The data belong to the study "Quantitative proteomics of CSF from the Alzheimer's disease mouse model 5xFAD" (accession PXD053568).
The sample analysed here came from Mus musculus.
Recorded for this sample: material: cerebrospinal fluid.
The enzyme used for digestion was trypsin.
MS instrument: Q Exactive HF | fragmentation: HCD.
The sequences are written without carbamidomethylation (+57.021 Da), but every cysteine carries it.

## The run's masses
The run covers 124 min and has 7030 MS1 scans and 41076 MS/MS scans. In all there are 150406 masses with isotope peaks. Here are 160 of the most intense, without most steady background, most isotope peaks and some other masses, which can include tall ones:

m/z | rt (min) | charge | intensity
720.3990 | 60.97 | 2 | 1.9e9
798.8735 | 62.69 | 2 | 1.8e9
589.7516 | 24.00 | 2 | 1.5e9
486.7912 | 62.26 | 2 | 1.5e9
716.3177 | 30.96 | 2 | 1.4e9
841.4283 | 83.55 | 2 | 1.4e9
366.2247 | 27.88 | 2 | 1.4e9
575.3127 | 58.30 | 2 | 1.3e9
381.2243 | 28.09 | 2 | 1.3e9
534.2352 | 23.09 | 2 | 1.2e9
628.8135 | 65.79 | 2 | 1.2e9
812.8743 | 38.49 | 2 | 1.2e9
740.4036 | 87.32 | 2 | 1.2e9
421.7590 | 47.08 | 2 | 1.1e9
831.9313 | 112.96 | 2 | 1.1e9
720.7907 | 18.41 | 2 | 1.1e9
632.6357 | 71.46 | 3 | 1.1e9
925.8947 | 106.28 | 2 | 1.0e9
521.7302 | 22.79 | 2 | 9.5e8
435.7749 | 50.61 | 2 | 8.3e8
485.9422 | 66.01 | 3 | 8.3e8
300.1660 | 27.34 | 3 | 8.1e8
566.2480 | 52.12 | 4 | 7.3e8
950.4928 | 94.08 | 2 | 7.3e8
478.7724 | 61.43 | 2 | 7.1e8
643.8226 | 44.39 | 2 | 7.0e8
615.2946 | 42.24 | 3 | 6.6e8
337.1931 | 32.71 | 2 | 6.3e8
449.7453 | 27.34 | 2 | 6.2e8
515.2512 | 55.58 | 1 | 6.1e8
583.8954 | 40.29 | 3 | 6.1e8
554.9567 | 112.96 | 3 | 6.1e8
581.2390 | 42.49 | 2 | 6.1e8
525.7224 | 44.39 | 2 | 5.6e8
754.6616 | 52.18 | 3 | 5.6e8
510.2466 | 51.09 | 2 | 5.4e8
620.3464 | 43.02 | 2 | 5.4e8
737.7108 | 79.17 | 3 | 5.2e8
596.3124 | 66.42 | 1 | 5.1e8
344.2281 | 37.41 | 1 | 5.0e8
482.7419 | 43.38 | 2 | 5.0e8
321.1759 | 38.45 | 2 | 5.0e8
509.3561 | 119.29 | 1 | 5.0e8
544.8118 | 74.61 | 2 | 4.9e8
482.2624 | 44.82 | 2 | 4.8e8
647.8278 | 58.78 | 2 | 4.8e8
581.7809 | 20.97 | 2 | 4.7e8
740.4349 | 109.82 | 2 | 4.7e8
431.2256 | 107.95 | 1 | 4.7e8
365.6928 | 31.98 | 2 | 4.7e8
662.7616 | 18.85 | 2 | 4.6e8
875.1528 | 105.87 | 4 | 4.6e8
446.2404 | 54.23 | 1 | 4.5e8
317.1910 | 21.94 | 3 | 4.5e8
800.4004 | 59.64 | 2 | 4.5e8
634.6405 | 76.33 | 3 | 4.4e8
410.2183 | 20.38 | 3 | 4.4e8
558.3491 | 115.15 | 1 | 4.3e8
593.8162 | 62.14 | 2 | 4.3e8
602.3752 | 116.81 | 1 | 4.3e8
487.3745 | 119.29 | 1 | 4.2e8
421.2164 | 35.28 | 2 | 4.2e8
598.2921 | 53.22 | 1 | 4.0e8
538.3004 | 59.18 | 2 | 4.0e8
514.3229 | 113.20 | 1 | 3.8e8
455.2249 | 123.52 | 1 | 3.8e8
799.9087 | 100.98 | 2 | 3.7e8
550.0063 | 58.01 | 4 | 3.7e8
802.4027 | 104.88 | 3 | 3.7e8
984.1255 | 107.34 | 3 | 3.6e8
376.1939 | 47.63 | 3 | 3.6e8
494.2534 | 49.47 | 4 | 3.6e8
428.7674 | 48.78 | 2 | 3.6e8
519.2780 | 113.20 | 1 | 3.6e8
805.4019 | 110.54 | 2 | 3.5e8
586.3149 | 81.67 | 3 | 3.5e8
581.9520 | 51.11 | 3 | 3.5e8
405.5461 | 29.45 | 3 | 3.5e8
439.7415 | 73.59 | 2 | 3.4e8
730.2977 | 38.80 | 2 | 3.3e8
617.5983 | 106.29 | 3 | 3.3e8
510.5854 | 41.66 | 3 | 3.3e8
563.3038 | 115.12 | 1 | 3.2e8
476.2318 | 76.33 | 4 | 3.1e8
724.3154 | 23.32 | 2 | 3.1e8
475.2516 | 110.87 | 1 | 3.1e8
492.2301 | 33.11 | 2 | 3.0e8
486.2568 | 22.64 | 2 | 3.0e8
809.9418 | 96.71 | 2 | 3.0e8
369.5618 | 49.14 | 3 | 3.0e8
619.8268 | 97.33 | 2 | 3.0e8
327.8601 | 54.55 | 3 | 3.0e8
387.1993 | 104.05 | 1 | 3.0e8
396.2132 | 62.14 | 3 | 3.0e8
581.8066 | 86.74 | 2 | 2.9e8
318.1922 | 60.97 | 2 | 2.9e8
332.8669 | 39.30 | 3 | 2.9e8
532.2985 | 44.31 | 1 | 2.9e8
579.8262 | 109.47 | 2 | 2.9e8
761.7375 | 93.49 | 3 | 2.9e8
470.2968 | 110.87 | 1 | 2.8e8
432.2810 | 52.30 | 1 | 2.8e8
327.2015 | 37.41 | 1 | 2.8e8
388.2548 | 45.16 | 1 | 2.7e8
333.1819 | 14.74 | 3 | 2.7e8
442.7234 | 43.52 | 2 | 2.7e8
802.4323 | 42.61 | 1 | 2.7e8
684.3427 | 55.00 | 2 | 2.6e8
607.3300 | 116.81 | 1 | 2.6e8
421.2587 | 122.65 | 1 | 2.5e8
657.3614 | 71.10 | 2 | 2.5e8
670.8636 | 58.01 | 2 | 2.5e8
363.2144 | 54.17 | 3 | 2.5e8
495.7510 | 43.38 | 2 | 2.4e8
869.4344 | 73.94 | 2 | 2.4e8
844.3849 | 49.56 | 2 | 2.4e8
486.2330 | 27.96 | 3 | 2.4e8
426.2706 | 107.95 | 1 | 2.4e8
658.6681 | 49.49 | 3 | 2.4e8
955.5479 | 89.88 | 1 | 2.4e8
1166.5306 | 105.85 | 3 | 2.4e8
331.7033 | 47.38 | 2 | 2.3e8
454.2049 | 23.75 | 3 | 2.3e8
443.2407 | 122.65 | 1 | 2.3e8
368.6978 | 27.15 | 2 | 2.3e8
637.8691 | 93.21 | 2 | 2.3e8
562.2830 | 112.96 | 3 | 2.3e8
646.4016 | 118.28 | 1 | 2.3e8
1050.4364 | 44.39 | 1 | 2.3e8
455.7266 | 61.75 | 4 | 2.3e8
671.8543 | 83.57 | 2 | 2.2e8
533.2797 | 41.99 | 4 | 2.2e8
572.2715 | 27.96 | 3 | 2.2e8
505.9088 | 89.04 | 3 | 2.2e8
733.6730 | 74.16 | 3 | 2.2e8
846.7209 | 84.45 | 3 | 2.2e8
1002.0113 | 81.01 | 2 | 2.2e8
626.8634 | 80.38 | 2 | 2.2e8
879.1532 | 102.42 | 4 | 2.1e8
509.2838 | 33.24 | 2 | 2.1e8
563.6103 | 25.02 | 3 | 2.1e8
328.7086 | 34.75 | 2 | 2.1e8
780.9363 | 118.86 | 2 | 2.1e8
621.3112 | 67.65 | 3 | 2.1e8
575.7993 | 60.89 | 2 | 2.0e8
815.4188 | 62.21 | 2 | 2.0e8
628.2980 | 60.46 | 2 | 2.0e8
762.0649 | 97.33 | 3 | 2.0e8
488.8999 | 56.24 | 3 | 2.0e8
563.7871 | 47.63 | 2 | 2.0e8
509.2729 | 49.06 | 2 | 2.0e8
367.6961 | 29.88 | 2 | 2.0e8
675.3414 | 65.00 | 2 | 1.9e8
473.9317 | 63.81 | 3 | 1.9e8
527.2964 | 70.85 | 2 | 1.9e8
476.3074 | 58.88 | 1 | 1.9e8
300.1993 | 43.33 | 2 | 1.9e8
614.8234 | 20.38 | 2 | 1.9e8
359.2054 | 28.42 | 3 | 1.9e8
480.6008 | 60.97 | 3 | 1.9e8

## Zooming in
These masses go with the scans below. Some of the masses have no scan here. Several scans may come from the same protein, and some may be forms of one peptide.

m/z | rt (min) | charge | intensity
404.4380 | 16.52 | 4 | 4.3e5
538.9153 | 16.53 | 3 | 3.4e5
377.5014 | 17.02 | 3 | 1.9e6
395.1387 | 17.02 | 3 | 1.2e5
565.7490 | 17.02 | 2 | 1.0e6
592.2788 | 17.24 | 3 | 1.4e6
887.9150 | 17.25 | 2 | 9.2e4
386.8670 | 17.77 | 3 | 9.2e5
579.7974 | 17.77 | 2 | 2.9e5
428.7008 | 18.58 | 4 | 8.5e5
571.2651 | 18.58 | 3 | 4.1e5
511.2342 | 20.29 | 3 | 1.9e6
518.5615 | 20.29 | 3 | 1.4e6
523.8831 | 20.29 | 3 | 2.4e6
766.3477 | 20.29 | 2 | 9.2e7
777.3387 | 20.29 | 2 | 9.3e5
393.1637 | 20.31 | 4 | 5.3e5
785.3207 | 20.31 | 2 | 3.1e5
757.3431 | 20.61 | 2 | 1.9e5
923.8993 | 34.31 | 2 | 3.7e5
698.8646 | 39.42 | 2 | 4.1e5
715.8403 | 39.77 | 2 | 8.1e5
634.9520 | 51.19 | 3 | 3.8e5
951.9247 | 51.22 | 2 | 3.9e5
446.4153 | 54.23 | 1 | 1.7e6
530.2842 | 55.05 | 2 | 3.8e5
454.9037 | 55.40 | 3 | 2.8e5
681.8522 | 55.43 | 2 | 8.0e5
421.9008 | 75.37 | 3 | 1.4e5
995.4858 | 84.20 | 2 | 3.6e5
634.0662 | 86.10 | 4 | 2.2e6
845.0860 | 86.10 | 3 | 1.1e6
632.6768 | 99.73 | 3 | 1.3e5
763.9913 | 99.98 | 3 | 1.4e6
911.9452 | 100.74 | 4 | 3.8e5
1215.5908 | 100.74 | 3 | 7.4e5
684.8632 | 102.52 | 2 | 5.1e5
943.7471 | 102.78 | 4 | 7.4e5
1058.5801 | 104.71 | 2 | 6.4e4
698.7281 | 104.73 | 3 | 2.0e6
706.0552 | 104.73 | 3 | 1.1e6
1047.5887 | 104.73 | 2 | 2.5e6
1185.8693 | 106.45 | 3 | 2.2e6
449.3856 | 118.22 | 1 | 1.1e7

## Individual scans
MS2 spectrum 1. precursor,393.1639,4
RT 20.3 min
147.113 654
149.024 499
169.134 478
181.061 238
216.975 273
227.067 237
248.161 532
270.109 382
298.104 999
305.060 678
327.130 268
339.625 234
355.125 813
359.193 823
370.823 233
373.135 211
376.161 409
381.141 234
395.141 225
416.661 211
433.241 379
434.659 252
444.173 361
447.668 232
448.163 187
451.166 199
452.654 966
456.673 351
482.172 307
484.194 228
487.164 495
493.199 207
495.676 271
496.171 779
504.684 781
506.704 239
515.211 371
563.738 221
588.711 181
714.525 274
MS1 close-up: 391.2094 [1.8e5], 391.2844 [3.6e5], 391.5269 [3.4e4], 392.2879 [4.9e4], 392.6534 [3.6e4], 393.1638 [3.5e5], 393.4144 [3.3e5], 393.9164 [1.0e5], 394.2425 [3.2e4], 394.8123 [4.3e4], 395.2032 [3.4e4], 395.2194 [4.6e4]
Top candidate: EDAGAPVEDSQGQTK and a calcium ion in place of two protons (+37.947 Da), position not fixed by the fragments
Confidence: possible
Alternatives: none
Fragment annotation:
- 298.104: b3-H2O
- 359.193: y3-NH3
- 355.125: b4-H2O
- 147.113: y1
- 248.161: y2
- 433.241: y4
- 515.211: y9(2+)
- 444.173: b5
- 456.673: y8-H2O(2+)
- 506.704: y9-NH3(2+)
- 227.067: b2-H2O
- 563.738: y10(2+)
- 373.135: b4

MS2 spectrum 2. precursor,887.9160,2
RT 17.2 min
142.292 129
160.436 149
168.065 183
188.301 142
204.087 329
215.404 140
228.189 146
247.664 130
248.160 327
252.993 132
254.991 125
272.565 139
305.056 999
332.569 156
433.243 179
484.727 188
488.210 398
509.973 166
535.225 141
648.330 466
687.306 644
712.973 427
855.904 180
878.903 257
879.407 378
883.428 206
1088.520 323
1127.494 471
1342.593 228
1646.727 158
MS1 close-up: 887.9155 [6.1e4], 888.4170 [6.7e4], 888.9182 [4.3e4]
Top candidate: SREDAGAPVEDSQGQTK
Confidence: probable
Alternatives: none
Fragment annotation:
- 687.306: b7
- 1127.494: b11
- 648.330: y6
- 488.210: b4
- 879.407: p-NH3(2+)
- 248.160: y2
- 1088.520: y10
- 878.903: p-H2O(2+)
- 1342.593: b13
- 883.428: b9
- 433.243: y4

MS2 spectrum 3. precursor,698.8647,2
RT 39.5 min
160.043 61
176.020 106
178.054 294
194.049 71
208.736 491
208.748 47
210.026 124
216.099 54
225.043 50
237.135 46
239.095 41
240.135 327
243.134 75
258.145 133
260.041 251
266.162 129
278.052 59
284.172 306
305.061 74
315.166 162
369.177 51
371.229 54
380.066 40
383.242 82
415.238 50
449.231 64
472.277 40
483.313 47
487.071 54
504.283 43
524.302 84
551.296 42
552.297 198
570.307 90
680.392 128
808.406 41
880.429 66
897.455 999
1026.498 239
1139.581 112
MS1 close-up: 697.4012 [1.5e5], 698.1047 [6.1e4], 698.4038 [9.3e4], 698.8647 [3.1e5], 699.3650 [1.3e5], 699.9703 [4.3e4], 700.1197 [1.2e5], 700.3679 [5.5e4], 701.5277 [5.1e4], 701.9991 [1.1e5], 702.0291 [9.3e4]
Top candidate: ASVLEPGRPASAGNA
Confidence: possible
Alternatives: none
Fragment annotation:
- 897.455: y10
- 240.135: b3-H2O
- 1026.498: y11
- 258.145: b3
- 1139.581: y12
- 880.429: y10-NH3
- 449.231: y10(2+)
- 371.229: b4
- 216.099: internal SAG

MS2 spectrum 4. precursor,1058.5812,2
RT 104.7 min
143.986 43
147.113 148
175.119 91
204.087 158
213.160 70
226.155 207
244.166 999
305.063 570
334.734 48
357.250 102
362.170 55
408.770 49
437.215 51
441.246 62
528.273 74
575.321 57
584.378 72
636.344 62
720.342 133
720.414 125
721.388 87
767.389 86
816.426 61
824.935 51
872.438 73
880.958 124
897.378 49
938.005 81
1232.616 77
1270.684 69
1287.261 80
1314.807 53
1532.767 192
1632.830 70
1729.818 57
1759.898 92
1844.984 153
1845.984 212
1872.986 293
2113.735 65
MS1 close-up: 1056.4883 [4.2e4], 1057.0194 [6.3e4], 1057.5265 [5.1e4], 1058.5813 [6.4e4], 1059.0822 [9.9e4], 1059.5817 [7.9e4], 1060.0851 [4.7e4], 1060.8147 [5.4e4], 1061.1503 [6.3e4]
Top candidate: LVNNSPLPQSVVFDVQIPK, carrying a sodium ion in place of a proton (+21.982 Da) at an undetermined site
Confidence: possible
Alternatives: none
Fragment annotation:
- 244.166: y2
- 1872.986: b17
- 1845.984: a17 isotope
- 226.155: y2-H2O
- 1532.767: b14
- 1844.984: a17
- 147.113: y1
- 357.250: y3
- 1759.898: b16
- 721.388: y6
- 528.273: b5
- 584.378: y5
- 213.160: b2
- 441.246: b4

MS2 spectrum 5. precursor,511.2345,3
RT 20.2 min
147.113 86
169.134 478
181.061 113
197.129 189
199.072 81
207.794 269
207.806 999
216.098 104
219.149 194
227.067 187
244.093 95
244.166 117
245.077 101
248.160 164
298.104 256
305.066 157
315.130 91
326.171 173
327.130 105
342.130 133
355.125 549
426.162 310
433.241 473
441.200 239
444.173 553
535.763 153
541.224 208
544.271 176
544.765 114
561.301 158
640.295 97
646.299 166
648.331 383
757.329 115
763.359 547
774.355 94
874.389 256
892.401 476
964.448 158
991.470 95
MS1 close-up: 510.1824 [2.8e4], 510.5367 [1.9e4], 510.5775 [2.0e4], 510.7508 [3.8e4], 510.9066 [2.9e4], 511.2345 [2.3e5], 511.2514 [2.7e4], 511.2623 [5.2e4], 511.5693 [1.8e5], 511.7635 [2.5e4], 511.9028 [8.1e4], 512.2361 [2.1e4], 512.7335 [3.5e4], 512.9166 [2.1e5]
Against scan 2, this peptide measures about 243.14 Da lighter. Recurring here: that scan's y2, y4 and y6. Moved by the same mass: scan 2's b4 to 245.077 (b2 here), b7 to 444.173 (b5 here), b9 to 640.295 (b7 here).
Top candidate: EDAGAPVEDSQGQTK
Confidence: confident
Alternatives: none
Fragment annotation:
- 444.173: b5
- 355.125: b4-H2O
- 763.359: y7
- 169.134: internal PV-CO
- 892.401: y8
- 433.241: y4
- 648.331: y6
- 426.162: b5-H2O
- 874.389: y8-H2O
- 298.104: b3-H2O
- 441.200: internal PVED
- 541.224: b6
- 197.129: internal PV
- 227.067: b2-H2O
- 544.271: y5-NH3
- 326.171: internal PVE
- 248.160: y2
- 561.301: y5
- 535.763: y10-H2O(2+)
- 544.765: y10(2+)
- 216.098: internal SQ
- 245.077: b2
- 640.295: b7
- 991.470: y9
- 244.093: internal DAG
- 315.130: internal DAGA
- 147.113: y1

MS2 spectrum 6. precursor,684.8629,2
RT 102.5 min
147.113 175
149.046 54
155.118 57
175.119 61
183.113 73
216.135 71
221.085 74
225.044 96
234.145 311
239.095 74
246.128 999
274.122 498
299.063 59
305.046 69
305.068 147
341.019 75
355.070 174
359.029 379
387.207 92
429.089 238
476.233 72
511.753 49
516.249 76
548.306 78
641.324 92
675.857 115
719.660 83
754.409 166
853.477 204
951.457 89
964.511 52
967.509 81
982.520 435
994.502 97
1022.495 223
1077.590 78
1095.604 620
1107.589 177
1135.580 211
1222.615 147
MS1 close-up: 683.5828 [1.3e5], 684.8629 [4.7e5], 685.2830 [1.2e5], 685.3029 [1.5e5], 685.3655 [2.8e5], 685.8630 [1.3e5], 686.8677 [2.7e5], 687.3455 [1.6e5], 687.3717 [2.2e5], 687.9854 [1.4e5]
Top candidate: unassigned

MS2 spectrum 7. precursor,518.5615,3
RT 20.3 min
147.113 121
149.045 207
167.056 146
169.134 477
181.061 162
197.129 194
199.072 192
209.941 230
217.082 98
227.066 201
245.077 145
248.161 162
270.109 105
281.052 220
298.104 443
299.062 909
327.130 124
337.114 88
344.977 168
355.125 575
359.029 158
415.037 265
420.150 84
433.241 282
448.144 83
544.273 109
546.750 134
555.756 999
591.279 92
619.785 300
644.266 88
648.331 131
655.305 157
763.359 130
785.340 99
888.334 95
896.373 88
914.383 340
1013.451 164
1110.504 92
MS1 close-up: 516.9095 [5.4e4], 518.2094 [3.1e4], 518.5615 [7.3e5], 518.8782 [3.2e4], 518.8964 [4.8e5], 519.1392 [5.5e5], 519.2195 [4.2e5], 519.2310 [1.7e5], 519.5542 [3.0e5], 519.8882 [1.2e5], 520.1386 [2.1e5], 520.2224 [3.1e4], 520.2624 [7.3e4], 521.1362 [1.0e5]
Relative to scan 5, this peptide measures about 21.98 Da heavier. Recurring here: that scan's b2, y1, y2, y4, y6 and y7. Shifted by that mass, divided by the ion's charge: scan 5's y8 to 914.383, y9 to 1013.451, y10(2+) to 555.756.
Top candidate: EDAGAPVEDSQGQTK with a sodium ion in place of a proton (+21.982 Da) (unlocalised)
Confidence: probable
Alternatives: none
Fragment annotation:
- 555.756: y10(2+)
- 355.125: b4-H2O
- 169.134: internal PV-CO
- 298.104: b3-H2O
- 914.383: y8
- 619.785: y12(2+)
- 433.241: y4
- 227.066: b2-H2O
- 197.129: internal PV
- 1013.451: y9
- 248.161: y2
- 655.305: y13(2+)
- 245.077: b2
- 546.750: y10-H2O(2+)
- 648.331: y6
- 763.359: y7
- 147.113: y1
- 544.273: y5-NH3
- 217.082: a2
- 888.334: b9-H2O
- 1110.504: y10
- 591.279: y11(2+)
- 896.373: y8-H2O

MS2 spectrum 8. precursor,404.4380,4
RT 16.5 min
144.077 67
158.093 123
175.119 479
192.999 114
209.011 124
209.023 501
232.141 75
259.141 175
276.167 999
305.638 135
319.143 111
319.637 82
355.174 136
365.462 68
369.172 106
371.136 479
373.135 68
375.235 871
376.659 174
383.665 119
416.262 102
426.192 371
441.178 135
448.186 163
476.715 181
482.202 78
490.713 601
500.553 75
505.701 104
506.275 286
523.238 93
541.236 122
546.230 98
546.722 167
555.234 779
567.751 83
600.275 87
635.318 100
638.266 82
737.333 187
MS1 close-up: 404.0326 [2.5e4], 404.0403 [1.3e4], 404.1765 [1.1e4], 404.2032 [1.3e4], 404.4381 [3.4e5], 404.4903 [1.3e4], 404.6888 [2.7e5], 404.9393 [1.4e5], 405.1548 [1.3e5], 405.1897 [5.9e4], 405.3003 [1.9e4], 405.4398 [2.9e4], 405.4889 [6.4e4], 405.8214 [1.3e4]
Top candidate: VDNRDHNEEMVTR
Confidence: confident
Alternatives: none
Fragment annotation:
- 276.167: y2
- 375.235: y3
- 555.234: b9(2+)
- 490.713: b8(2+)
- 175.119: y1
- 426.192: b7(2+)
- 506.275: y4
- 737.333: b6
- 259.141: y2-NH3
- 546.722: b9-NH3(2+)
- 158.093: y1-NH3
- 369.172: b6(2+)
- 635.318: y5
- 546.230: b9-H2O(2+)
- 523.238: internal NRDH
- 600.275: b5
- 482.202: b8-NH3(2+)
- 373.135: internal NEE

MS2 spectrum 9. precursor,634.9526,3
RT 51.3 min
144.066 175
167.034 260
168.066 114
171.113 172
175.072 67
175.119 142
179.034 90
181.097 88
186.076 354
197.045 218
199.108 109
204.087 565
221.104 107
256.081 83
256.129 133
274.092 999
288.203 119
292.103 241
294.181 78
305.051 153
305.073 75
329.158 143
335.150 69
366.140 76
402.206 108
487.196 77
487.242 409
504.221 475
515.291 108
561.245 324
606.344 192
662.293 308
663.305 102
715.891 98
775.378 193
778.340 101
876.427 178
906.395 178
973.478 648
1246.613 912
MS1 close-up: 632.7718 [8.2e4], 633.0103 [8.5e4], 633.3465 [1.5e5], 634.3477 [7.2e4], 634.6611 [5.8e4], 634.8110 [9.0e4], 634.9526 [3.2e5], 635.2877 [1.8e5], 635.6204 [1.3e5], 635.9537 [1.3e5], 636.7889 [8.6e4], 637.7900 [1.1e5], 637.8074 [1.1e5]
Top candidate: SSVPTITPECR and O-linked sugar of composition HexNAc1Hex1NeuAc1 (+656.228 Da), position not fixed by the fragments
Confidence: probable
Alternatives: none
Fragment annotation:
- 274.092: ox NeuAc-H2O
- 1246.613: Y0
- 973.478: y8
- 204.087: ox HexNAc
- 487.242: y8(2+)
- 186.076: ox HexNAc-H2O
- 561.245: y4
- 662.293: y5
- 292.103: ox NeuAc
- 775.378: y6
- 876.427: y7
- 144.066: ox HexNAc fragment
- 171.113: internal PT-CO
- 175.119: y1
- 256.129: b3-H2O
- 168.066: ox HexNAc-2H2O
- 199.108: internal PT
- 181.097: internal PT-H2O
- 366.140: ox HexHexNAc
- 335.150: y2
- 175.072: b2

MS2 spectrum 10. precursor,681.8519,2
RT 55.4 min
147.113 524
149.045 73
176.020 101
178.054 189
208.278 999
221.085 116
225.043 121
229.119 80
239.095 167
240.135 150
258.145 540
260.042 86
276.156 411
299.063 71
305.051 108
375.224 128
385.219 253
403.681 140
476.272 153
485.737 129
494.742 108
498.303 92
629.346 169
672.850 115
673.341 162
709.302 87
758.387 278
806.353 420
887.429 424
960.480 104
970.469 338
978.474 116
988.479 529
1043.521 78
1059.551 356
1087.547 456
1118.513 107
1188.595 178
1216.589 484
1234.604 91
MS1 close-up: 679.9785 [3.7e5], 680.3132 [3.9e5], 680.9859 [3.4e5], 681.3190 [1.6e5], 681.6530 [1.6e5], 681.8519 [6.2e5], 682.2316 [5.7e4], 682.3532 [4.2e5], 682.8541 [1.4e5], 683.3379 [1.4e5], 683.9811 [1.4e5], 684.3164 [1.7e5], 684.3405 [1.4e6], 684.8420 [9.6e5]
Top candidate: RLDIMEETVEK
Confidence: confident
Alternatives: none
Fragment annotation:
- 258.145: y2-H2O
- 988.479: b8
- 147.113: y1
- 1216.589: b10
- 1087.547: b9
- 887.429: b7
- 276.156: y2
- 1059.551: a9
- 970.469: b8-H2O
- 758.387: b6
- 385.219: b3
- 1188.595: a10
- 629.346: b5
- 673.341: p-NH3(2+)
- 476.272: y4
- 485.737: b8-H2O(2+)
- 375.224: y3
- 978.474: y8
- 672.850: p-H2O(2+)
- 494.742: b8(2+)
- 960.480: y8-H2O
- 498.303: b4
- 229.119: internal LD

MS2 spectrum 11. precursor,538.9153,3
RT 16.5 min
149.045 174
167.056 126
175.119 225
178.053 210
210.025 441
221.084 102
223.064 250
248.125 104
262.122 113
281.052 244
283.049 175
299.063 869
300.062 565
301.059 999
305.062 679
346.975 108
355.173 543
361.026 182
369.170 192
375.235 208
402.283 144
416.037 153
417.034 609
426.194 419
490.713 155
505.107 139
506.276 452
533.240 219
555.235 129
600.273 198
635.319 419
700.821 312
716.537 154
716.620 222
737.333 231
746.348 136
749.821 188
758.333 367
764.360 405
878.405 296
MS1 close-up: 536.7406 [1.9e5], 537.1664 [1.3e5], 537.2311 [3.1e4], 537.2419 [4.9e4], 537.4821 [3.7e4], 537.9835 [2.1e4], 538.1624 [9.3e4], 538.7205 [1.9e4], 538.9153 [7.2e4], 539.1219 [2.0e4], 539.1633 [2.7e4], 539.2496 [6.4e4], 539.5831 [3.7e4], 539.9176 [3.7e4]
The same neutral mass as scan 8, in a different charge state and at about the same time. Shared peaks include that scan's b6(2+), b7(2+), b8(2+), b9(2+), y1, y3, y4 and y5.
Top candidate: VDNRDHNEEMVTR
Confidence: confident
Alternatives: none
Fragment annotation:
- 506.276: y4
- 635.319: y5
- 426.194: b7(2+)
- 764.360: y6
- 758.333: y12(2+)
- 700.821: y11(2+)
- 878.405: y7
- 737.333: b6
- 175.119: y1
- 533.240: p-NH3(3+)
- 375.235: y3
- 600.273: b5
- 369.170: b6(2+)
- 749.821: y12-NH3(2+)
- 490.713: b8(2+)
- 746.348: y6-H2O
- 555.235: b9(2+)

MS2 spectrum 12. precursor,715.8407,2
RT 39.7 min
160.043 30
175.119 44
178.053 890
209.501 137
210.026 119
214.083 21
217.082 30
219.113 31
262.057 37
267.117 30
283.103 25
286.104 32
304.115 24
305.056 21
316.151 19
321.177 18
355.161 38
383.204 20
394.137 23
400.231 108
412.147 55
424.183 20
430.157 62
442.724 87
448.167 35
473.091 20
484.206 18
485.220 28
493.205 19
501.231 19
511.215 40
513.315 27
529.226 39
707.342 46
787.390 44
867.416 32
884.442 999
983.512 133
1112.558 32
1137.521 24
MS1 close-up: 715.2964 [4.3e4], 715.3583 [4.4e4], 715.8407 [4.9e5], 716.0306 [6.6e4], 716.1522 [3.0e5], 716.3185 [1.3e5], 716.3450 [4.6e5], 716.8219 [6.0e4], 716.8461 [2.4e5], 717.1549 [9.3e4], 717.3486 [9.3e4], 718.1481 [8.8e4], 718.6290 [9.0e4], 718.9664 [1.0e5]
Top candidate: GSSSEVPCNLPQR
Confidence: confident
Alternatives: none
Fragment annotation:
- 884.442: y7
- 983.512: y8
- 400.231: y3
- 442.724: y7(2+)
- 430.157: b5-H2O
- 787.390: y6
- 175.119: y1
- 529.226: b6-H2O
- 448.167: b5
- 1112.558: y9
- 867.416: y7-NH3
- 286.104: internal SSE-H2O
- 217.082: internal SE
- 485.220: internal PCNL
- 513.315: y4
- 304.115: internal SSE
- 214.083: b3-H2O
- 383.204: y3-NH3
- 316.151: internal SEV

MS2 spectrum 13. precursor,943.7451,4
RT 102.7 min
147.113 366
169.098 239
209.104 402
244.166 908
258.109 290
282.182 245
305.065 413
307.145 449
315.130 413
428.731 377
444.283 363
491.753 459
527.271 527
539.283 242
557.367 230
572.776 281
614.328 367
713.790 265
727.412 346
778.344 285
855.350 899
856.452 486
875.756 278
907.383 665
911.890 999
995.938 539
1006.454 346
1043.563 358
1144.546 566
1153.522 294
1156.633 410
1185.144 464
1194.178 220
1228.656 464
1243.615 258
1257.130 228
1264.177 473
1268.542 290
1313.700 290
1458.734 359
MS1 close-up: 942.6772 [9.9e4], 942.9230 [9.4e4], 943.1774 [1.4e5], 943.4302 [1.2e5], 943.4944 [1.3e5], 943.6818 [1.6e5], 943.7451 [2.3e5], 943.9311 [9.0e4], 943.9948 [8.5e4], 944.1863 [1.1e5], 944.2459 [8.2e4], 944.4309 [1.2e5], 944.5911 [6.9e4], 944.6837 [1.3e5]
Top candidate: RLAASDLEGCAVASGPFRPIQTSQLTDEELLSLPK at M+2
Confidence: probable
Alternatives: none
Fragment annotation:
- 244.166: y2
- 1144.546: b11
- 856.452: b8
- 1264.177: y23(2+)
- 1185.144: y21(2+)
- 1228.656: y22(2+)
- 1156.633: y20(2+)
- 428.731: b8(2+)
- 614.328: b6
- 147.113: y1
- 444.283: y4
- 1043.563: y9
- 727.412: b7
- 1313.700: y24(2+)
- 572.776: b11(2+)
- 1243.615: b12
- 557.367: y5
- 1257.130: b24(2+)

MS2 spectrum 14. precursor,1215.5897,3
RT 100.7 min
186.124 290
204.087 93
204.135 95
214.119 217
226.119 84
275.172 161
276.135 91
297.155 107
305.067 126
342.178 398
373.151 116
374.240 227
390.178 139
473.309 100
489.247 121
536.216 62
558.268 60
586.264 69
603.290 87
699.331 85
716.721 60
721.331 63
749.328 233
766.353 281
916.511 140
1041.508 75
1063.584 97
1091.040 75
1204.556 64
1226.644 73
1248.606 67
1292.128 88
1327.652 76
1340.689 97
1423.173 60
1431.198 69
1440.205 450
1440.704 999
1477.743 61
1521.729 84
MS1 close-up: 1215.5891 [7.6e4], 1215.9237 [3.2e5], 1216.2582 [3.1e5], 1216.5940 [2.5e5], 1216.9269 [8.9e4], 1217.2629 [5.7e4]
Top candidate: NVQFNYPQASVTDVTQNNFHNYFGGSEIVVAGK
Confidence: confident
Alternatives: none
Fragment annotation:
- 1440.704: y27(2+) isotope
- 1440.205: y27(2+)
- 342.178: b3
- 186.124: a2
- 766.353: b6
- 749.328: b6-NH3
- 374.240: y4
- 214.119: b2
- 275.172: y3
- 916.511: y10
- 390.178: internal QFN
- 489.247: b4
- 297.155: internal PQA
- 473.309: y5
- 1063.584: y11
- 1340.689: y13
- 204.135: y2
- 276.135: internal QF
- 1292.128: y24(2+)
- 603.290: b5
- 226.119: internal PQ
- 1521.729: y28(2+)
- 1327.652: y25(2+)
- 1041.508: y19(2+)
- 1091.040: y20(2+)
- 1226.644: y12
- 586.264: b5-NH3
- 1431.198: y27-H2O(2+)
- 1248.606: b11
- 1477.743: y14

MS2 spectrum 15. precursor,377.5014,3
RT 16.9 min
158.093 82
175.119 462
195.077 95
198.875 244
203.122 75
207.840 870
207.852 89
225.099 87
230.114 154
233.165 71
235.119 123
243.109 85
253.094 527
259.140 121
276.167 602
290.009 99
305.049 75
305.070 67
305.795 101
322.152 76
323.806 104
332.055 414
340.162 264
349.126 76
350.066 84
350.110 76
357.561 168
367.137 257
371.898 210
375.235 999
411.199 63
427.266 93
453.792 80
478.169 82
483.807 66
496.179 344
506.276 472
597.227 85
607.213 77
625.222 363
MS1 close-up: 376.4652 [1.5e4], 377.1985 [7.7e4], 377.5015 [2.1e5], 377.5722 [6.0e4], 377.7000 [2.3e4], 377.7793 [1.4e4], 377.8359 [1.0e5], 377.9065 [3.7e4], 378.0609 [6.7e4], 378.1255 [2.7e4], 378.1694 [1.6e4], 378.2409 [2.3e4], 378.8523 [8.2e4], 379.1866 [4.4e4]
Against scan 8, this peptide measures about 484.24 Da lighter. Recurring here: scan 8's y1, y2, y3 and y4. Moved by the same mass: that scan's b6 to 253.094 (b2 here).
Top candidate: DHNEEMVTR
Confidence: confident
Alternatives: none
Fragment annotation:
- 375.235: y3
- 276.167: y2
- 253.094: b2
- 506.276: y4
- 175.119: y1
- 625.222: b5
- 496.179: b4
- 367.137: b3
- 259.140: y2-NH3
- 225.099: a2
- 597.227: a5
- 158.093: y1-NH3
- 478.169: b4-H2O
- 607.213: b5-H2O
- 350.110: b3-NH3
- 349.126: b3-H2O

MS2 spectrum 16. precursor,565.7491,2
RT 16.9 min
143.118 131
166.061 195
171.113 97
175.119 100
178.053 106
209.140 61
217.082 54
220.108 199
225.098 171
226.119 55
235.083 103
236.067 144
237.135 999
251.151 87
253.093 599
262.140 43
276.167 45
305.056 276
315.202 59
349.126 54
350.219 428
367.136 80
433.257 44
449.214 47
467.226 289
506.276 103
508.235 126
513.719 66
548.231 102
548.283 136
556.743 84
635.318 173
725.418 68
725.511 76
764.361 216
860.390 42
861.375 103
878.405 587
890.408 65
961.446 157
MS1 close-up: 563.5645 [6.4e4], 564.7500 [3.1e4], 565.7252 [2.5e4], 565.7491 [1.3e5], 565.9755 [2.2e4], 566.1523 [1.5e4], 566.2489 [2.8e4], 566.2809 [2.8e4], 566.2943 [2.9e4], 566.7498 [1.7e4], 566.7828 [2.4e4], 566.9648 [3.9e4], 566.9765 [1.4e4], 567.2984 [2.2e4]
The same neutral mass as scan 15, at another charge and at about the same time. Shared peaks include that scan's b2, b3, y1, y2 and y4.
Top candidate: DHNEEMVTR
Confidence: confident
Alternatives: none
Fragment annotation:
- 253.093: b2
- 878.405: y7
- 764.361: y6
- 635.318: y5
- 225.098: a2
- 508.235: y8(2+)
- 861.375: y7-NH3
- 506.276: y4
- 235.083: b2-H2O
- 175.119: y1
- 556.743: p-H2O(2+)
- 367.136: b3
- 349.126: b3-H2O
- 276.167: y2
- 860.390: y7-H2O

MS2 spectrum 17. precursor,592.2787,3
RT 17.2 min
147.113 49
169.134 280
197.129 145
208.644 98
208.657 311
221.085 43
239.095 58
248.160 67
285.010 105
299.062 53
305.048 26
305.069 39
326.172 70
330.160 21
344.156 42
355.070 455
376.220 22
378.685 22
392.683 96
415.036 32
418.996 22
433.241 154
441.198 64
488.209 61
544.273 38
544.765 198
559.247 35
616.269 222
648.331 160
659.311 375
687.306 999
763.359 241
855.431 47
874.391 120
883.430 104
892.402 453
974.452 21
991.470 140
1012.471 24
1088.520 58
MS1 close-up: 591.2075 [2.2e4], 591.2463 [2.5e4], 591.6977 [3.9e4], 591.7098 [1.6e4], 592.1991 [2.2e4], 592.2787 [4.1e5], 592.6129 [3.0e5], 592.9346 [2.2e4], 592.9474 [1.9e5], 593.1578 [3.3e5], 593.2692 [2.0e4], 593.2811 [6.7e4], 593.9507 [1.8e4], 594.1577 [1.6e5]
The same neutral mass as scan 2, at another charge and at about the same time. Recurring here: that scan's b4, b7, b9, y2, y4, y6 and y10.
Top candidate: SREDAGAPVEDSQGQTK
Confidence: confident
Alternatives: none
Fragment annotation:
- 687.306: b7
- 892.402: y8
- 659.311: a7
- 169.134: internal PV-CO
- 763.359: y7
- 616.269: b6
- 544.765: y10(2+)
- 648.331: y6
- 433.241: y4
- 197.129: internal PV
- 991.470: y9
- 874.391: y8-H2O
- 883.430: b9
- 392.683: b8(2+)
- 326.172: internal PVE
- 248.160: y2
- 441.198: internal PVED
- 488.209: b4
- 1088.520: y10
- 147.113: y1
- 855.431: a9
- 344.156: b7(2+)
- 544.273: y5-NH3
- 559.247: b5
- 1012.471: b10
- 376.220: y3

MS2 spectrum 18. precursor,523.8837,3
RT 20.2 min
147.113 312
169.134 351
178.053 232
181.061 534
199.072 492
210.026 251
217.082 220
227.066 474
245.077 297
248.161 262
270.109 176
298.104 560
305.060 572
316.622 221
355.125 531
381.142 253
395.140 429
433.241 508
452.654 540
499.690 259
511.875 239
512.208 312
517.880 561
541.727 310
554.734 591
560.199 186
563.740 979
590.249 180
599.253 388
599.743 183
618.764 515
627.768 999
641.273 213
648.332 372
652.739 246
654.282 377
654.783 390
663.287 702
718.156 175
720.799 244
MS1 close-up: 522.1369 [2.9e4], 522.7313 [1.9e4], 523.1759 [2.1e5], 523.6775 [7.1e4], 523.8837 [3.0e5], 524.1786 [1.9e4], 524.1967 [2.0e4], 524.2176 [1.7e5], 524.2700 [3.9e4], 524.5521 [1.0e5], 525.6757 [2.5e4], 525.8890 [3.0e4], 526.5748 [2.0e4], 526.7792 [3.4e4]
Relative to scan 5, this peptide measures about 37.95 Da heavier. Shared peaks include scan 5's b2, y1, y2, y4 and y6. Shifted by that mass, divided by the ion's charge: scan 5's y10(2+) to 563.740.
Top candidate: EDAGAPVEDSQGQTK plus a calcium ion in place of two protons (+37.947 Da), site not determined
Confidence: probable
Alternatives: none
Fragment annotation:
- 627.768: y12(2+)
- 563.740: y10(2+)
- 663.287: y13(2+)
- 554.734: y10-H2O(2+)
- 517.880: p-H2O(3+)
- 298.104: b3-H2O
- 355.125: b4-H2O
- 618.764: y12-H2O(2+)
- 433.241: y4
- 227.066: b2-H2O
- 654.783: y13-H2O(2+) isotope
- 599.253: y11(2+)
- 654.282: y13-H2O(2+)
- 648.332: y6
- 147.113: y1
- 245.077: b2
- 248.161: y2
- 720.799: y14(2+)
- 217.082: a2
- 590.249: y11-H2O(2+)

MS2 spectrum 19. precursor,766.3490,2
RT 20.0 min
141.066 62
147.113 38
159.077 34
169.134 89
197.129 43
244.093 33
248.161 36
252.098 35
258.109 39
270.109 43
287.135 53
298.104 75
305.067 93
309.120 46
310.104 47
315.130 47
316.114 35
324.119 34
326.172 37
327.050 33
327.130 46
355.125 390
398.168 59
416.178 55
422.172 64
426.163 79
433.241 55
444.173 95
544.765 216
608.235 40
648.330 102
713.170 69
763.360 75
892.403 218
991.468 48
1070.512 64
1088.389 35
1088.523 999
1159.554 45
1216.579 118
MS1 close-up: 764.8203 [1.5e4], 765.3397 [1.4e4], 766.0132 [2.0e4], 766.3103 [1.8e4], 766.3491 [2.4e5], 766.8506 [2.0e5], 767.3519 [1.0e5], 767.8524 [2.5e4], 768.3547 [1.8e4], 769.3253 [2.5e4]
Same neutral mass as scan 5, in a different charge state and at about the same time. The peaks in common include that scan's y1, y2, y4, y6, y7, y8, y9 and y10(2+).
Top candidate: EDAGAPVEDSQGQTK
Confidence: confident
Alternatives: none
Fragment annotation:
- 1088.523: y10
- 355.125: b4-H2O
- 892.403: y8
- 544.765: y10(2+)
- 1216.579: y12
- 648.330: y6
- 444.173: b5
- 169.134: internal PV-CO
- 426.163: b5-H2O
- 298.104: b3-H2O
- 763.360: y7
- 1070.512: y10-H2O
- 416.178: a5
- 433.241: y4
- 287.135: internal GQT
- 991.468: y9
- 315.130: internal DAGA
- 1159.554: y11
- 197.129: internal PV
- 147.113: y1
- 326.172: internal PVE
- 248.161: y2
- 316.114: b3
- 244.093: internal DAG

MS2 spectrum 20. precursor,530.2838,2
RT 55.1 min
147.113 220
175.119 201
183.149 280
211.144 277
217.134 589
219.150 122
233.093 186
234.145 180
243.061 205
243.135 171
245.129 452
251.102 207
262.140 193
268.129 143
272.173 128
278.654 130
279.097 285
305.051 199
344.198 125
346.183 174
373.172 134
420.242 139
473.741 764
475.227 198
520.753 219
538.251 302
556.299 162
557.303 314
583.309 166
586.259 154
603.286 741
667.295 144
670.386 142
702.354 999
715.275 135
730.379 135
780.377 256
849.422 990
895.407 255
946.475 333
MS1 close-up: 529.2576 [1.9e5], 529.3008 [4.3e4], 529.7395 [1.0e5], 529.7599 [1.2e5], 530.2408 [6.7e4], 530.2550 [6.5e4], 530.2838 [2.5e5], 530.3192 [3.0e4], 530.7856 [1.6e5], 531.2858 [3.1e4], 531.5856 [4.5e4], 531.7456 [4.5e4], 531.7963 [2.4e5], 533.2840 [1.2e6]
Top candidate: LPFVQENGR
Confidence: confident
Alternatives: none
Fragment annotation:
- 702.354: y6
- 849.422: y7
- 473.741: y8(2+)
- 603.286: y5
- 217.134: internal PF-CO
- 245.129: internal PF
- 946.475: y8
- 183.149: a2
- 211.144: b2
- 175.119: y1
- 475.227: y4
- 346.183: y3
- 586.259: y5-NH3
- 344.198: internal PFV
Another precursor seems to contribute: YDIEFEDK (2+), giving y1 147.113, y2 262.140, b2 279.097, y4 538.251, y5 667.295, y6 780.377, y7 895.407

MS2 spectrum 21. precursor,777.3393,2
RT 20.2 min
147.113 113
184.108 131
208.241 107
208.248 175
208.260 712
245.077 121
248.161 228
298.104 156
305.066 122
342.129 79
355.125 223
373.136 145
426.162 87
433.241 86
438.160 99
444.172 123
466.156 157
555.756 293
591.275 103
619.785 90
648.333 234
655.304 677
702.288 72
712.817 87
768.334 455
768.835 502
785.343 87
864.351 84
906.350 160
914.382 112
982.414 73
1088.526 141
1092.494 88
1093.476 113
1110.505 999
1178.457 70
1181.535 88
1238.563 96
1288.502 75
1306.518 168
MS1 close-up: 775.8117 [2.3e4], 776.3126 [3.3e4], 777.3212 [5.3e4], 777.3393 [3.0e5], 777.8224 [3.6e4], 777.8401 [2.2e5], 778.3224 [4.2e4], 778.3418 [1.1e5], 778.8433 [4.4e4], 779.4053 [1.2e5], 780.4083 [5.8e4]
Same neutral mass as scan 7, in a different charge state and at about the same time. Shared peaks include scan 7's y4, y6, y8, y10, y10(2+), y11(2+), y12(2+) and y13(2+).
Top candidate: EDAGAPVEDSQGQTK and a sodium ion in place of a proton (+21.982 Da), position not fixed by the fragments
Confidence: probable
Alternatives: none
Fragment annotation:
- 1110.505: y10
- 655.304: y13(2+)
- 768.835: p-H2O(2+) isotope
- 768.334: p-H2O(2+)
- 555.756: y10(2+)
- 648.333: y6
- 248.161: y2
- 355.125: b4-H2O
- 1306.518: b13
- 906.350: b9
- 298.104: b3-H2O
- 373.136: b4
- 444.172: b5
- 245.077: b2
- 147.113: y1
- 1093.476: y10-NH3
- 914.382: y8
- 591.275: y11(2+)
- 1238.563: y12
- 619.785: y12(2+)
- 1092.494: y10-H2O
- 1181.535: y11
- 712.817: y14(2+)
- 426.162: b5-H2O
- 433.241: y4
- 1288.502: b13-H2O
- 1178.457: b12

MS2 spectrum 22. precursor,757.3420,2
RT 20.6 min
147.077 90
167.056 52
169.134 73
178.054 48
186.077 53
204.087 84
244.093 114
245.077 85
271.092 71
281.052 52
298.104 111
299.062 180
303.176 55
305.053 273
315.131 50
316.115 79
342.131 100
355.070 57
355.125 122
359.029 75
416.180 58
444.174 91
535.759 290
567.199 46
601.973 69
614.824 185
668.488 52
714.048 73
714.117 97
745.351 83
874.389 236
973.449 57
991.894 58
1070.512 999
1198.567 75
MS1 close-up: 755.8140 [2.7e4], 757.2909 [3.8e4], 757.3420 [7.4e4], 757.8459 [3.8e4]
Top candidate: EDAGAPVED[Dehydrated]SQGQTK
Confidence: unlikely
Alternatives: EDAGAPVEDS[Dehydrated]QGQTK - unlikely; EDAGAPVEDSQGQT[Dehydrated]K - unlikely
The fragments leave the site open.
Fragment annotation (top candidate):
- 1070.512: y10
- 535.759: y10(2+)
- 874.389: y8
- 355.125: b4-H2O
- 244.093: internal DAG
- 298.104: b3-H2O
- 444.174: b5
- 245.077: b2
- 745.351: y7
- 316.115: b3
- 1198.567: y12
- 416.180: a5
- 973.449: y9
- 315.131: internal DAGA

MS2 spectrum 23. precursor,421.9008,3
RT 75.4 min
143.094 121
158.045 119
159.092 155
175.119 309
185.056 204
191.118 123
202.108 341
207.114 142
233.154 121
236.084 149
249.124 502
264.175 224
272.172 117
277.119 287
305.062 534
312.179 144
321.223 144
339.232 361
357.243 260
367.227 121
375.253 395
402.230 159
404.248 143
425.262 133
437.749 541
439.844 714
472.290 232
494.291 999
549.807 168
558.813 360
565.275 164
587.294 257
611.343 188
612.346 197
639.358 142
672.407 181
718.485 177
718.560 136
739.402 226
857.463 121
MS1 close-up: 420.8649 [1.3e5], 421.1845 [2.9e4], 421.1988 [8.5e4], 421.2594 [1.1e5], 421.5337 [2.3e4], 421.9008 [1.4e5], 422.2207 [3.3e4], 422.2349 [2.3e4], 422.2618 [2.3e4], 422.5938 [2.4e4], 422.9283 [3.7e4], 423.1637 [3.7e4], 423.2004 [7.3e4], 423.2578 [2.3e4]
Top candidate: FEIAFEVRPR
Confidence: confident
Alternatives: none
Fragment annotation:
- 494.291: y8(2+)
- 437.749: y7(2+)
- 249.124: a2
- 558.813: y9(2+)
- 175.119: y1
- 277.119: b2
- 264.175: y4(2+)
- 549.807: y9-H2O(2+)
- 402.230: y6(2+)
- 639.358: y5-NH3
- 857.463: y7-NH3
- 272.172: y2

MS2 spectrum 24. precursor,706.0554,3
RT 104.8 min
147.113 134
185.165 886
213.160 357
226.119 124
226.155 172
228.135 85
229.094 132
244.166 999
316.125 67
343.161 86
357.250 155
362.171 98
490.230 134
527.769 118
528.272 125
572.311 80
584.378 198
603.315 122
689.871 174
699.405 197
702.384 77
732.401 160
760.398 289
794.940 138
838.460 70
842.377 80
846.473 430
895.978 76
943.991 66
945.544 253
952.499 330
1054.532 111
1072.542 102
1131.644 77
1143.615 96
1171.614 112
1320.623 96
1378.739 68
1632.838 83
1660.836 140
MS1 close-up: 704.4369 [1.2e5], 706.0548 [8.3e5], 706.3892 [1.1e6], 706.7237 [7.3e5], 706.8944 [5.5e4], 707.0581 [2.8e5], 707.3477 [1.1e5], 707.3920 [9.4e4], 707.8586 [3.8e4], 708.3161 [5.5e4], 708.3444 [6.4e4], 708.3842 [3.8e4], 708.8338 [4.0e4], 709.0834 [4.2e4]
Top candidate: unidentified

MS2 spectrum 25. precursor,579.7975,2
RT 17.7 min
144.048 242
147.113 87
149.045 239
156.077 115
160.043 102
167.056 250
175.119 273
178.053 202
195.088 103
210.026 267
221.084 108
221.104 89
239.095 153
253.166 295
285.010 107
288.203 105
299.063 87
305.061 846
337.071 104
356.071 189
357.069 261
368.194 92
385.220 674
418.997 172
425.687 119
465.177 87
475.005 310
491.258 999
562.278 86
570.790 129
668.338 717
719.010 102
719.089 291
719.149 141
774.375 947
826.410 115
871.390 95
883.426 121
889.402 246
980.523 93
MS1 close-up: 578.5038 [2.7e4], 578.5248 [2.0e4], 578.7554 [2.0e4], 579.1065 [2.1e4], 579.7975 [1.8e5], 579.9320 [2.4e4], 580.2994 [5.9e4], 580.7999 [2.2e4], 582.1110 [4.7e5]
Top candidate: LRDPADASGTR
Confidence: confident
Alternatives: none
Fragment annotation:
- 491.258: y5
- 774.375: y8
- 668.338: b6
- 385.220: b3
- 253.166: b2-NH3
- 175.119: y1
- 889.402: y9
- 570.790: p-H2O(2+)
- 883.426: b9
- 826.410: b8
- 871.390: y9-H2O
- 368.194: b3-NH3

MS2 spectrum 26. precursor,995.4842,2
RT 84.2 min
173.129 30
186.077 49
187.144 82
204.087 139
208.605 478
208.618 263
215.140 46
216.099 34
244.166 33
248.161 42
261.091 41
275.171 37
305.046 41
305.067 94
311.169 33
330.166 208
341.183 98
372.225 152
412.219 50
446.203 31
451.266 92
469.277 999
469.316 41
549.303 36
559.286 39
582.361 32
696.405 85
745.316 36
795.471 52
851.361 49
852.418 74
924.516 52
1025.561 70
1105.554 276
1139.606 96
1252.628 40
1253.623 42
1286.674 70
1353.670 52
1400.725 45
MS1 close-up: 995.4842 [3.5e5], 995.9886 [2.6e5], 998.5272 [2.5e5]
Top candidate: TLDMENFNTEVNIPPGAK
Confidence: confident
Alternatives: none
Fragment annotation:
- 469.277: y5
- 330.166: b3
- 372.225: y4
- 1139.606: y11
- 696.405: y7
- 187.144: a2
- 1286.674: y12
- 1025.561: y10
- 924.516: y9
- 795.471: y8
- 851.361: b7
- 215.140: b2
- 1400.725: y13
- 261.091: internal ME
- 275.171: y3
- 216.099: internal NT
- 582.361: y6

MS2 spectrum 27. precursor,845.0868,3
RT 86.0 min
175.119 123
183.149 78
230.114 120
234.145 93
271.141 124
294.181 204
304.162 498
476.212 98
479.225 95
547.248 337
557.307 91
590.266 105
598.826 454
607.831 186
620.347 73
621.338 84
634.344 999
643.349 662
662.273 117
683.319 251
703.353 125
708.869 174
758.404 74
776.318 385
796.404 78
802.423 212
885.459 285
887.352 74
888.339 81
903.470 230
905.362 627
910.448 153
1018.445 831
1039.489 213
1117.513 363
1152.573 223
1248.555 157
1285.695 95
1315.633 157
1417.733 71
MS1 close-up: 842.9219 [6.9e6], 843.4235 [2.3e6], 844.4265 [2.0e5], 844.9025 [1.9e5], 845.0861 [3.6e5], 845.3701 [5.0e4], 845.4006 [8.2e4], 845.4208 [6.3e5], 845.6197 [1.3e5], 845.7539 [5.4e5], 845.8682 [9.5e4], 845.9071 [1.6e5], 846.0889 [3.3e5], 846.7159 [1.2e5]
Top candidate: SLDHHIVTPLTAMVIENDAGDER
Confidence: confident
Alternatives: none
Fragment annotation:
- 634.344: b12-H2O(2+)
- 1018.445: y9
- 643.349: b12(2+)
- 905.362: y8
- 304.162: y2
- 598.826: b11-H2O(2+)
- 776.318: y7
- 1117.513: y10
- 547.248: y5
- 885.459: b8-H2O
- 903.470: b8
- 802.423: b7
- 607.831: b11(2+)
- 708.869: b13(2+)
- 1248.555: y11
- 703.353: b6
- 175.119: y1
- 662.273: y6
- 590.266: b5
- 476.212: y4
- 1285.695: b12
- 557.307: b10(2+)
- 888.339: y8-NH3
- 887.352: y8-H2O
- 758.404: b14(2+)

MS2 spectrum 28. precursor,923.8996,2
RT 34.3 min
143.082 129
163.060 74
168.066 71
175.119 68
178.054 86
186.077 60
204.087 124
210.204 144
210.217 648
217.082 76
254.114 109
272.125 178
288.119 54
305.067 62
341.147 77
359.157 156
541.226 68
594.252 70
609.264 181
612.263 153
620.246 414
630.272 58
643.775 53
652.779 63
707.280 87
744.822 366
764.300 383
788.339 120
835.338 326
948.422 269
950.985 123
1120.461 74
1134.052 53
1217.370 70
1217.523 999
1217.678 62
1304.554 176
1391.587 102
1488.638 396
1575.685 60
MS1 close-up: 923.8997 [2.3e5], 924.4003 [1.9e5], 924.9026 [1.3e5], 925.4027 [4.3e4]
Top candidate: AAESPSSPGDLAGSP[Oxidation]GCDR
Confidence: likely
Alternatives: none
Fragment annotation:
- 1217.523: y12
- 620.246: y5
- 1488.638: y15
- 764.300: y7
- 744.822: y15(2+)
- 835.338: y8
- 948.422: y9
- 609.264: y12(2+)
- 272.125: b3
- 1304.554: y13
- 359.157: b4
- 612.263: b7-H2O
- 143.082: b2
- 788.339: y16(2+)
- 254.114: b3-H2O
- 1391.587: y14
- 707.280: y6
- 341.147: b4-H2O
- 217.082: internal ES
- 1120.461: y11
- 175.119: y1
- 541.226: internal PSSPGD
- 652.779: y13(2+)
- 1575.685: y16
- 630.272: b7
- 288.119: internal AES
- 643.775: y13-H2O(2+)

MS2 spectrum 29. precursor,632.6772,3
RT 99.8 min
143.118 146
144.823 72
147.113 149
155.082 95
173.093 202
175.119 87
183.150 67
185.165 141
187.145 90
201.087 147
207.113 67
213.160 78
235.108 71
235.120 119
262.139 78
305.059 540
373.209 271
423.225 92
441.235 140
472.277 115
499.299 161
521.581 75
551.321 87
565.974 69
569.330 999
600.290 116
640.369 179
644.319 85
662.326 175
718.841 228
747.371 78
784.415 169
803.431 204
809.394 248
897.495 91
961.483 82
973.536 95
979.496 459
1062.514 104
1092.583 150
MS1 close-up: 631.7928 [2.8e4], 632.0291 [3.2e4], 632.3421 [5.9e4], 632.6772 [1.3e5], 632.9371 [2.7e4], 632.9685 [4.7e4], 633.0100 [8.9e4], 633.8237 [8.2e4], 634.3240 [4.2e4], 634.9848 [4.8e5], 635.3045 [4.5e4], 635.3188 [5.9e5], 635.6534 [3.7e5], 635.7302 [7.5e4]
Top candidate: HPVNVDFLGIYAPPIDK at M+1
Confidence: confident
Alternatives: none
Fragment annotation:
- 569.330: y5
- 979.496: b9
- 809.394: b7
- 803.431: y7
- 640.369: y6
- 662.326: b6
- 1092.583: b10
- 147.113: y1
- 235.120: b2
- 472.277: y4
- 973.536: y9
- 423.225: internal PPID
- 551.321: y5-H2O
- 644.319: b6-H2O
- 961.483: b9-H2O
- 262.139: y2
- 235.108: internal YA
- 207.113: internal YA-CO

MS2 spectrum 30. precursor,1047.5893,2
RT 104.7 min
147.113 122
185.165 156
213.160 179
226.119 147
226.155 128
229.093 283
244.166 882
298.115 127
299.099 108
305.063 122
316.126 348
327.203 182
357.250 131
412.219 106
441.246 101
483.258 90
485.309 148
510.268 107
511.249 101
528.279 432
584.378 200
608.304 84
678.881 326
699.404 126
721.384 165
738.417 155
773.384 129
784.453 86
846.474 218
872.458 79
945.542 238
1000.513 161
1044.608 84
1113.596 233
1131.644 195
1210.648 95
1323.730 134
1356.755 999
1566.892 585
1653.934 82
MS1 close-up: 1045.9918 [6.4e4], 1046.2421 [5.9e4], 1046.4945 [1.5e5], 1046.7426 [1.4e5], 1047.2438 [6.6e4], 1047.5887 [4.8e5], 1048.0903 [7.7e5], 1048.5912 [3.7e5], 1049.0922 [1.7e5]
Top candidate: LVNNSPLPQSVVFDVQIPK
Confidence: confident
Alternatives: none
Fragment annotation:
- 1356.755: y12
- 244.166: y2
- 1566.892: y14
- 528.279: b5
- 316.126: internal NNS
- 678.881: y12(2+)
- 229.093: internal NN
- 945.542: y8
- 846.474: y7
- 584.378: y5
- 1131.644: y10
- 327.203: b3
- 213.160: b2
- 721.384: b7-NH3
- 185.165: a2
- 738.417: b7
- 485.309: y4
- 226.119: internal PQ
- 357.250: y3
- 226.155: y2-H2O
- 298.115: internal NNS-H2O
- 699.404: y6
- 147.113: y1
- 510.268: b5-H2O
- 412.219: internal NSPL
- 441.246: b4
- 511.249: b5-NH3
- 608.304: b6-NH3
- 1044.608: y9
- 1653.934: y15

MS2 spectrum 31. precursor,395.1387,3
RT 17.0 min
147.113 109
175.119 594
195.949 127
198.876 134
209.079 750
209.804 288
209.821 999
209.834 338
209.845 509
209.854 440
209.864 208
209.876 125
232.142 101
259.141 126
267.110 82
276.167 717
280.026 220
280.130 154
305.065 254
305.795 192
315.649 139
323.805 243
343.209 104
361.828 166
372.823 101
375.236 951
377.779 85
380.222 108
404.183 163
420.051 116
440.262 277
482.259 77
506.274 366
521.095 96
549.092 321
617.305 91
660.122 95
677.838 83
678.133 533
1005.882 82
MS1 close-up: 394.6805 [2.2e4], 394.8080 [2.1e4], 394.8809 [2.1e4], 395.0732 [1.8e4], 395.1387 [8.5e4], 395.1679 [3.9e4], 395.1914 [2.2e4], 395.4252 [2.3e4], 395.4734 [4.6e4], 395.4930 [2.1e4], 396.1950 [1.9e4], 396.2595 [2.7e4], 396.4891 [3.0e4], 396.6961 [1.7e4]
Against scan 16, this peptide measures about 52.91 Da heavier. The peaks in common include scan 16's y1, y2 and y4. Shifted by that mass: that scan's b3 to 420.051.
Top candidate: DHNEEMVTR + an iron(III) ion in place of three protons (+52.911 Da) (site open)
Confidence: probable
Alternatives: none
Fragment annotation:
- 375.236: y3
- 276.167: y2
- 175.119: y1
- 678.133: b5
- 506.274: y4
- 549.092: b4
- 259.141: y2-NH3
- 420.051: b3
- 521.095: a4
- 660.122: b5-H2O
- 617.305: y5-H2O

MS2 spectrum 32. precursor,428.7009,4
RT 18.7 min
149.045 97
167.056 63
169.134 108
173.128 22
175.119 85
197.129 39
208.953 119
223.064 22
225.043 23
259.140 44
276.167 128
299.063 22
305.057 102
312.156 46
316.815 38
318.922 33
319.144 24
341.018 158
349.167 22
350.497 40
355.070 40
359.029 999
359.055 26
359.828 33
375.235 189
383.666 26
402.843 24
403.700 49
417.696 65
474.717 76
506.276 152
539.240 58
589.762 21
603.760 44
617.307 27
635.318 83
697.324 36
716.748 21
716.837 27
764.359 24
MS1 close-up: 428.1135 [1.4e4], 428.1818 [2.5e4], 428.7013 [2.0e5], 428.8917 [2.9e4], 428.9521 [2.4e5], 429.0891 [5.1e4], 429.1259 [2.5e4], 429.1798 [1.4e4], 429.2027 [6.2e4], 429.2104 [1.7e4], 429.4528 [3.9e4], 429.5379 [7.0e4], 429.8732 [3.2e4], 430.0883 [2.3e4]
Relative to scan 11, this peptide measures about 97.05 Da heavier. The peaks in common include that scan's y1, y3, y4, y5 and y6. Moved by the same mass, divided by the ion's charge: that scan's b5 to 697.324 (b6 here), b6(2+) to 417.696 (b7(2+) here), b7(2+) to 474.717 (b8(2+) here), b8(2+) to 539.240 (b9(2+) here), b9(2+) to 603.760 (b10(2+) here).
Top candidate: PVDNRDHNEEMVTR
Confidence: confident
Alternatives: none
Fragment annotation:
- 375.235: y3
- 506.276: y4
- 276.167: y2
- 169.134: a2
- 175.119: y1
- 635.318: y5
- 474.717: b8(2+)
- 417.696: b7(2+)
- 539.240: b9(2+)
- 312.156: b3
- 259.140: y2-NH3
- 603.760: b10(2+)
- 197.129: b2
- 316.815: b8(3+)
- 697.324: b6
- 359.828: b9(3+)
- 617.307: y5-H2O
- 402.843: b10(3+)
- 764.359: y6
- 349.167: b6(2+)

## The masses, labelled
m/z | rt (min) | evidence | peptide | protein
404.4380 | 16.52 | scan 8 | VDNRDHNEEMVTR | Chgb
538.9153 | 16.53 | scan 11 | VDNRDHNEEMVTR | Chgb
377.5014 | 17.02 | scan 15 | DHNEEMVTR | Chgb
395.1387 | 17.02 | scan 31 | DHNEEMVTR with an iron(III) ion in place of three protons (+52.911 Da); the site is not settled | Chgb
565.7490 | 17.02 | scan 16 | DHNEEMVTR | Chgb
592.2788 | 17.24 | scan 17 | SREDAGAPVEDSQGQTK | Chgb
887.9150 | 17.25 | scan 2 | SREDAGAPVEDSQGQTK | Chgb
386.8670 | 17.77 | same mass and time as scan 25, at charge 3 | LRDPADASGTR | Chgb
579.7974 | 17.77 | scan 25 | LRDPADASGTR | Chgb
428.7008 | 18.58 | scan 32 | PVDNRDHNEEMVTR | Chgb
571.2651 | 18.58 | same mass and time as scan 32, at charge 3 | PVDNRDHNEEMVTR | Chgb
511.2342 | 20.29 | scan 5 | EDAGAPVEDSQGQTK | Chgb
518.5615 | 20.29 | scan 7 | EDAGAPVEDSQGQTK plus a sodium ion in place of a proton (+21.982 Da), site not determined | Chgb
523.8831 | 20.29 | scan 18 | EDAGAPVEDSQGQTK with a calcium ion in place of two protons (+37.947 Da) (unlocalised) | Chgb
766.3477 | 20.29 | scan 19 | EDAGAPVEDSQGQTK | Chgb
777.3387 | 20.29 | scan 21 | EDAGAPVEDSQGQTK and a sodium ion in place of a proton (+21.982 Da), position not fixed by the fragments | Chgb
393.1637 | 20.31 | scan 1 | EDAGAPVEDSQGQTK with a calcium ion in place of two protons (+37.947 Da); the site is not settled (only a guess) | Chgb, if the peptide is right
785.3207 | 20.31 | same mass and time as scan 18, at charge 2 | EDAGAPVEDSQGQTK, carrying a calcium ion in place of two protons (+37.947 Da) at an undetermined site | Chgb
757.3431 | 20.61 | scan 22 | EDAGAPVED[Dehydrated]SQGQTK (only a guess) | Chgb, if the peptide is right
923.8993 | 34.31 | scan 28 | AAESPSSPGDLAGSP[Oxidation]GCDR (uncertain) | Plac9, if the peptide is right
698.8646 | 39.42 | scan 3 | ASVLEPGRPASAGNA (uncertain) | Rtn4r, if the peptide is right
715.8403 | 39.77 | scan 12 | GSSSEVPCNLPQR | Rtn4r
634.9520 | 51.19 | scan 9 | SSVPTITPECR plus O-linked sugar of composition HexNAc1Hex1NeuAc1 (+656.228 Da), site not determined | Chgb
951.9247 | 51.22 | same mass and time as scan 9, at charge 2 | SSVPTITPECR plus O-linked sugar of composition HexNAc1Hex1NeuAc1 (+656.228 Da), site not determined | Chgb
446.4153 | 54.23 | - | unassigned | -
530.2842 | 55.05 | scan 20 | LPFVQENGR | Itih2
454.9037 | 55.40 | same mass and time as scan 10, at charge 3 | RLDIMEETVEK | Plac9
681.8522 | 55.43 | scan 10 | RLDIMEETVEK | Plac9
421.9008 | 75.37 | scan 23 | FEIAFEVRPR | Lama4
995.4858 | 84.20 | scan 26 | TLDMENFNTEVNIPPGAK | Itih2
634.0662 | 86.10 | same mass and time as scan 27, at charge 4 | SLDHHIVTPLTAMVIENDAGDER | Itih2
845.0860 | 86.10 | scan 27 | SLDHHIVTPLTAMVIENDAGDER | Itih2
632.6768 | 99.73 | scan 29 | HPVNVDFLGIYAPPIDK at M+1 | Itih2
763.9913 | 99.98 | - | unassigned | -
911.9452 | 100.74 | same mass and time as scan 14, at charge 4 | NVQFNYPQASVTDVTQNNFHNYFGGSEIVVAGK | Itih2
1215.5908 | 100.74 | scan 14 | NVQFNYPQASVTDVTQNNFHNYFGGSEIVVAGK | Itih2
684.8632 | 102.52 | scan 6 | unassigned | -
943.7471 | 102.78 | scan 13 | RLAASDLEGCAVASGPFRPIQTSQLTDEELLSLPK at M+2 | Rtn4r
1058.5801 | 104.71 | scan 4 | LVNNSPLPQSVVFDVQIPK, carrying a sodium ion in place of a proton (+21.982 Da) at an undetermined site (only a guess) | Itih2, if the peptide is right
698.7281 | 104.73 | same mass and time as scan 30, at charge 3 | LVNNSPLPQSVVFDVQIPK | Itih2
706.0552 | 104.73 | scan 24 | unassigned | -
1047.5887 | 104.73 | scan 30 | LVNNSPLPQSVVFDVQIPK | Itih2
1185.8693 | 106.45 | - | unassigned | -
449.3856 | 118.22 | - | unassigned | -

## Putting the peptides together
- Scans 2, 5, 7, 8, 9, 11, 15, 16, 17, 18, 19, 21, 25, 31 and 32: 7 peptides of Secretogranin-1 (Chgb, P16014). These scans cover residues 22-35, 48-58, 86-96 and 100-116 of its 677 residues. Scans 1 and 22 may belong here too.
- Scans 12 and 13: 2 peptides of Reticulon-4 receptor (Rtn4r, Q99PI8). These scans cover residues 280-292 and 300-334 of its 473 residues. Scan 3 may belong here too.
- Scans 14, 20, 26, 27, 29 and 30: 6 peptides of Inter-alpha-trypsin inhibitor heavy chain H2 (Itih2, Q61703). These scans cover residues 43-51, 94-112, 159-176, 500-532, 616-638 and 835-851 of its 946 residues. Scan 4 may belong here too.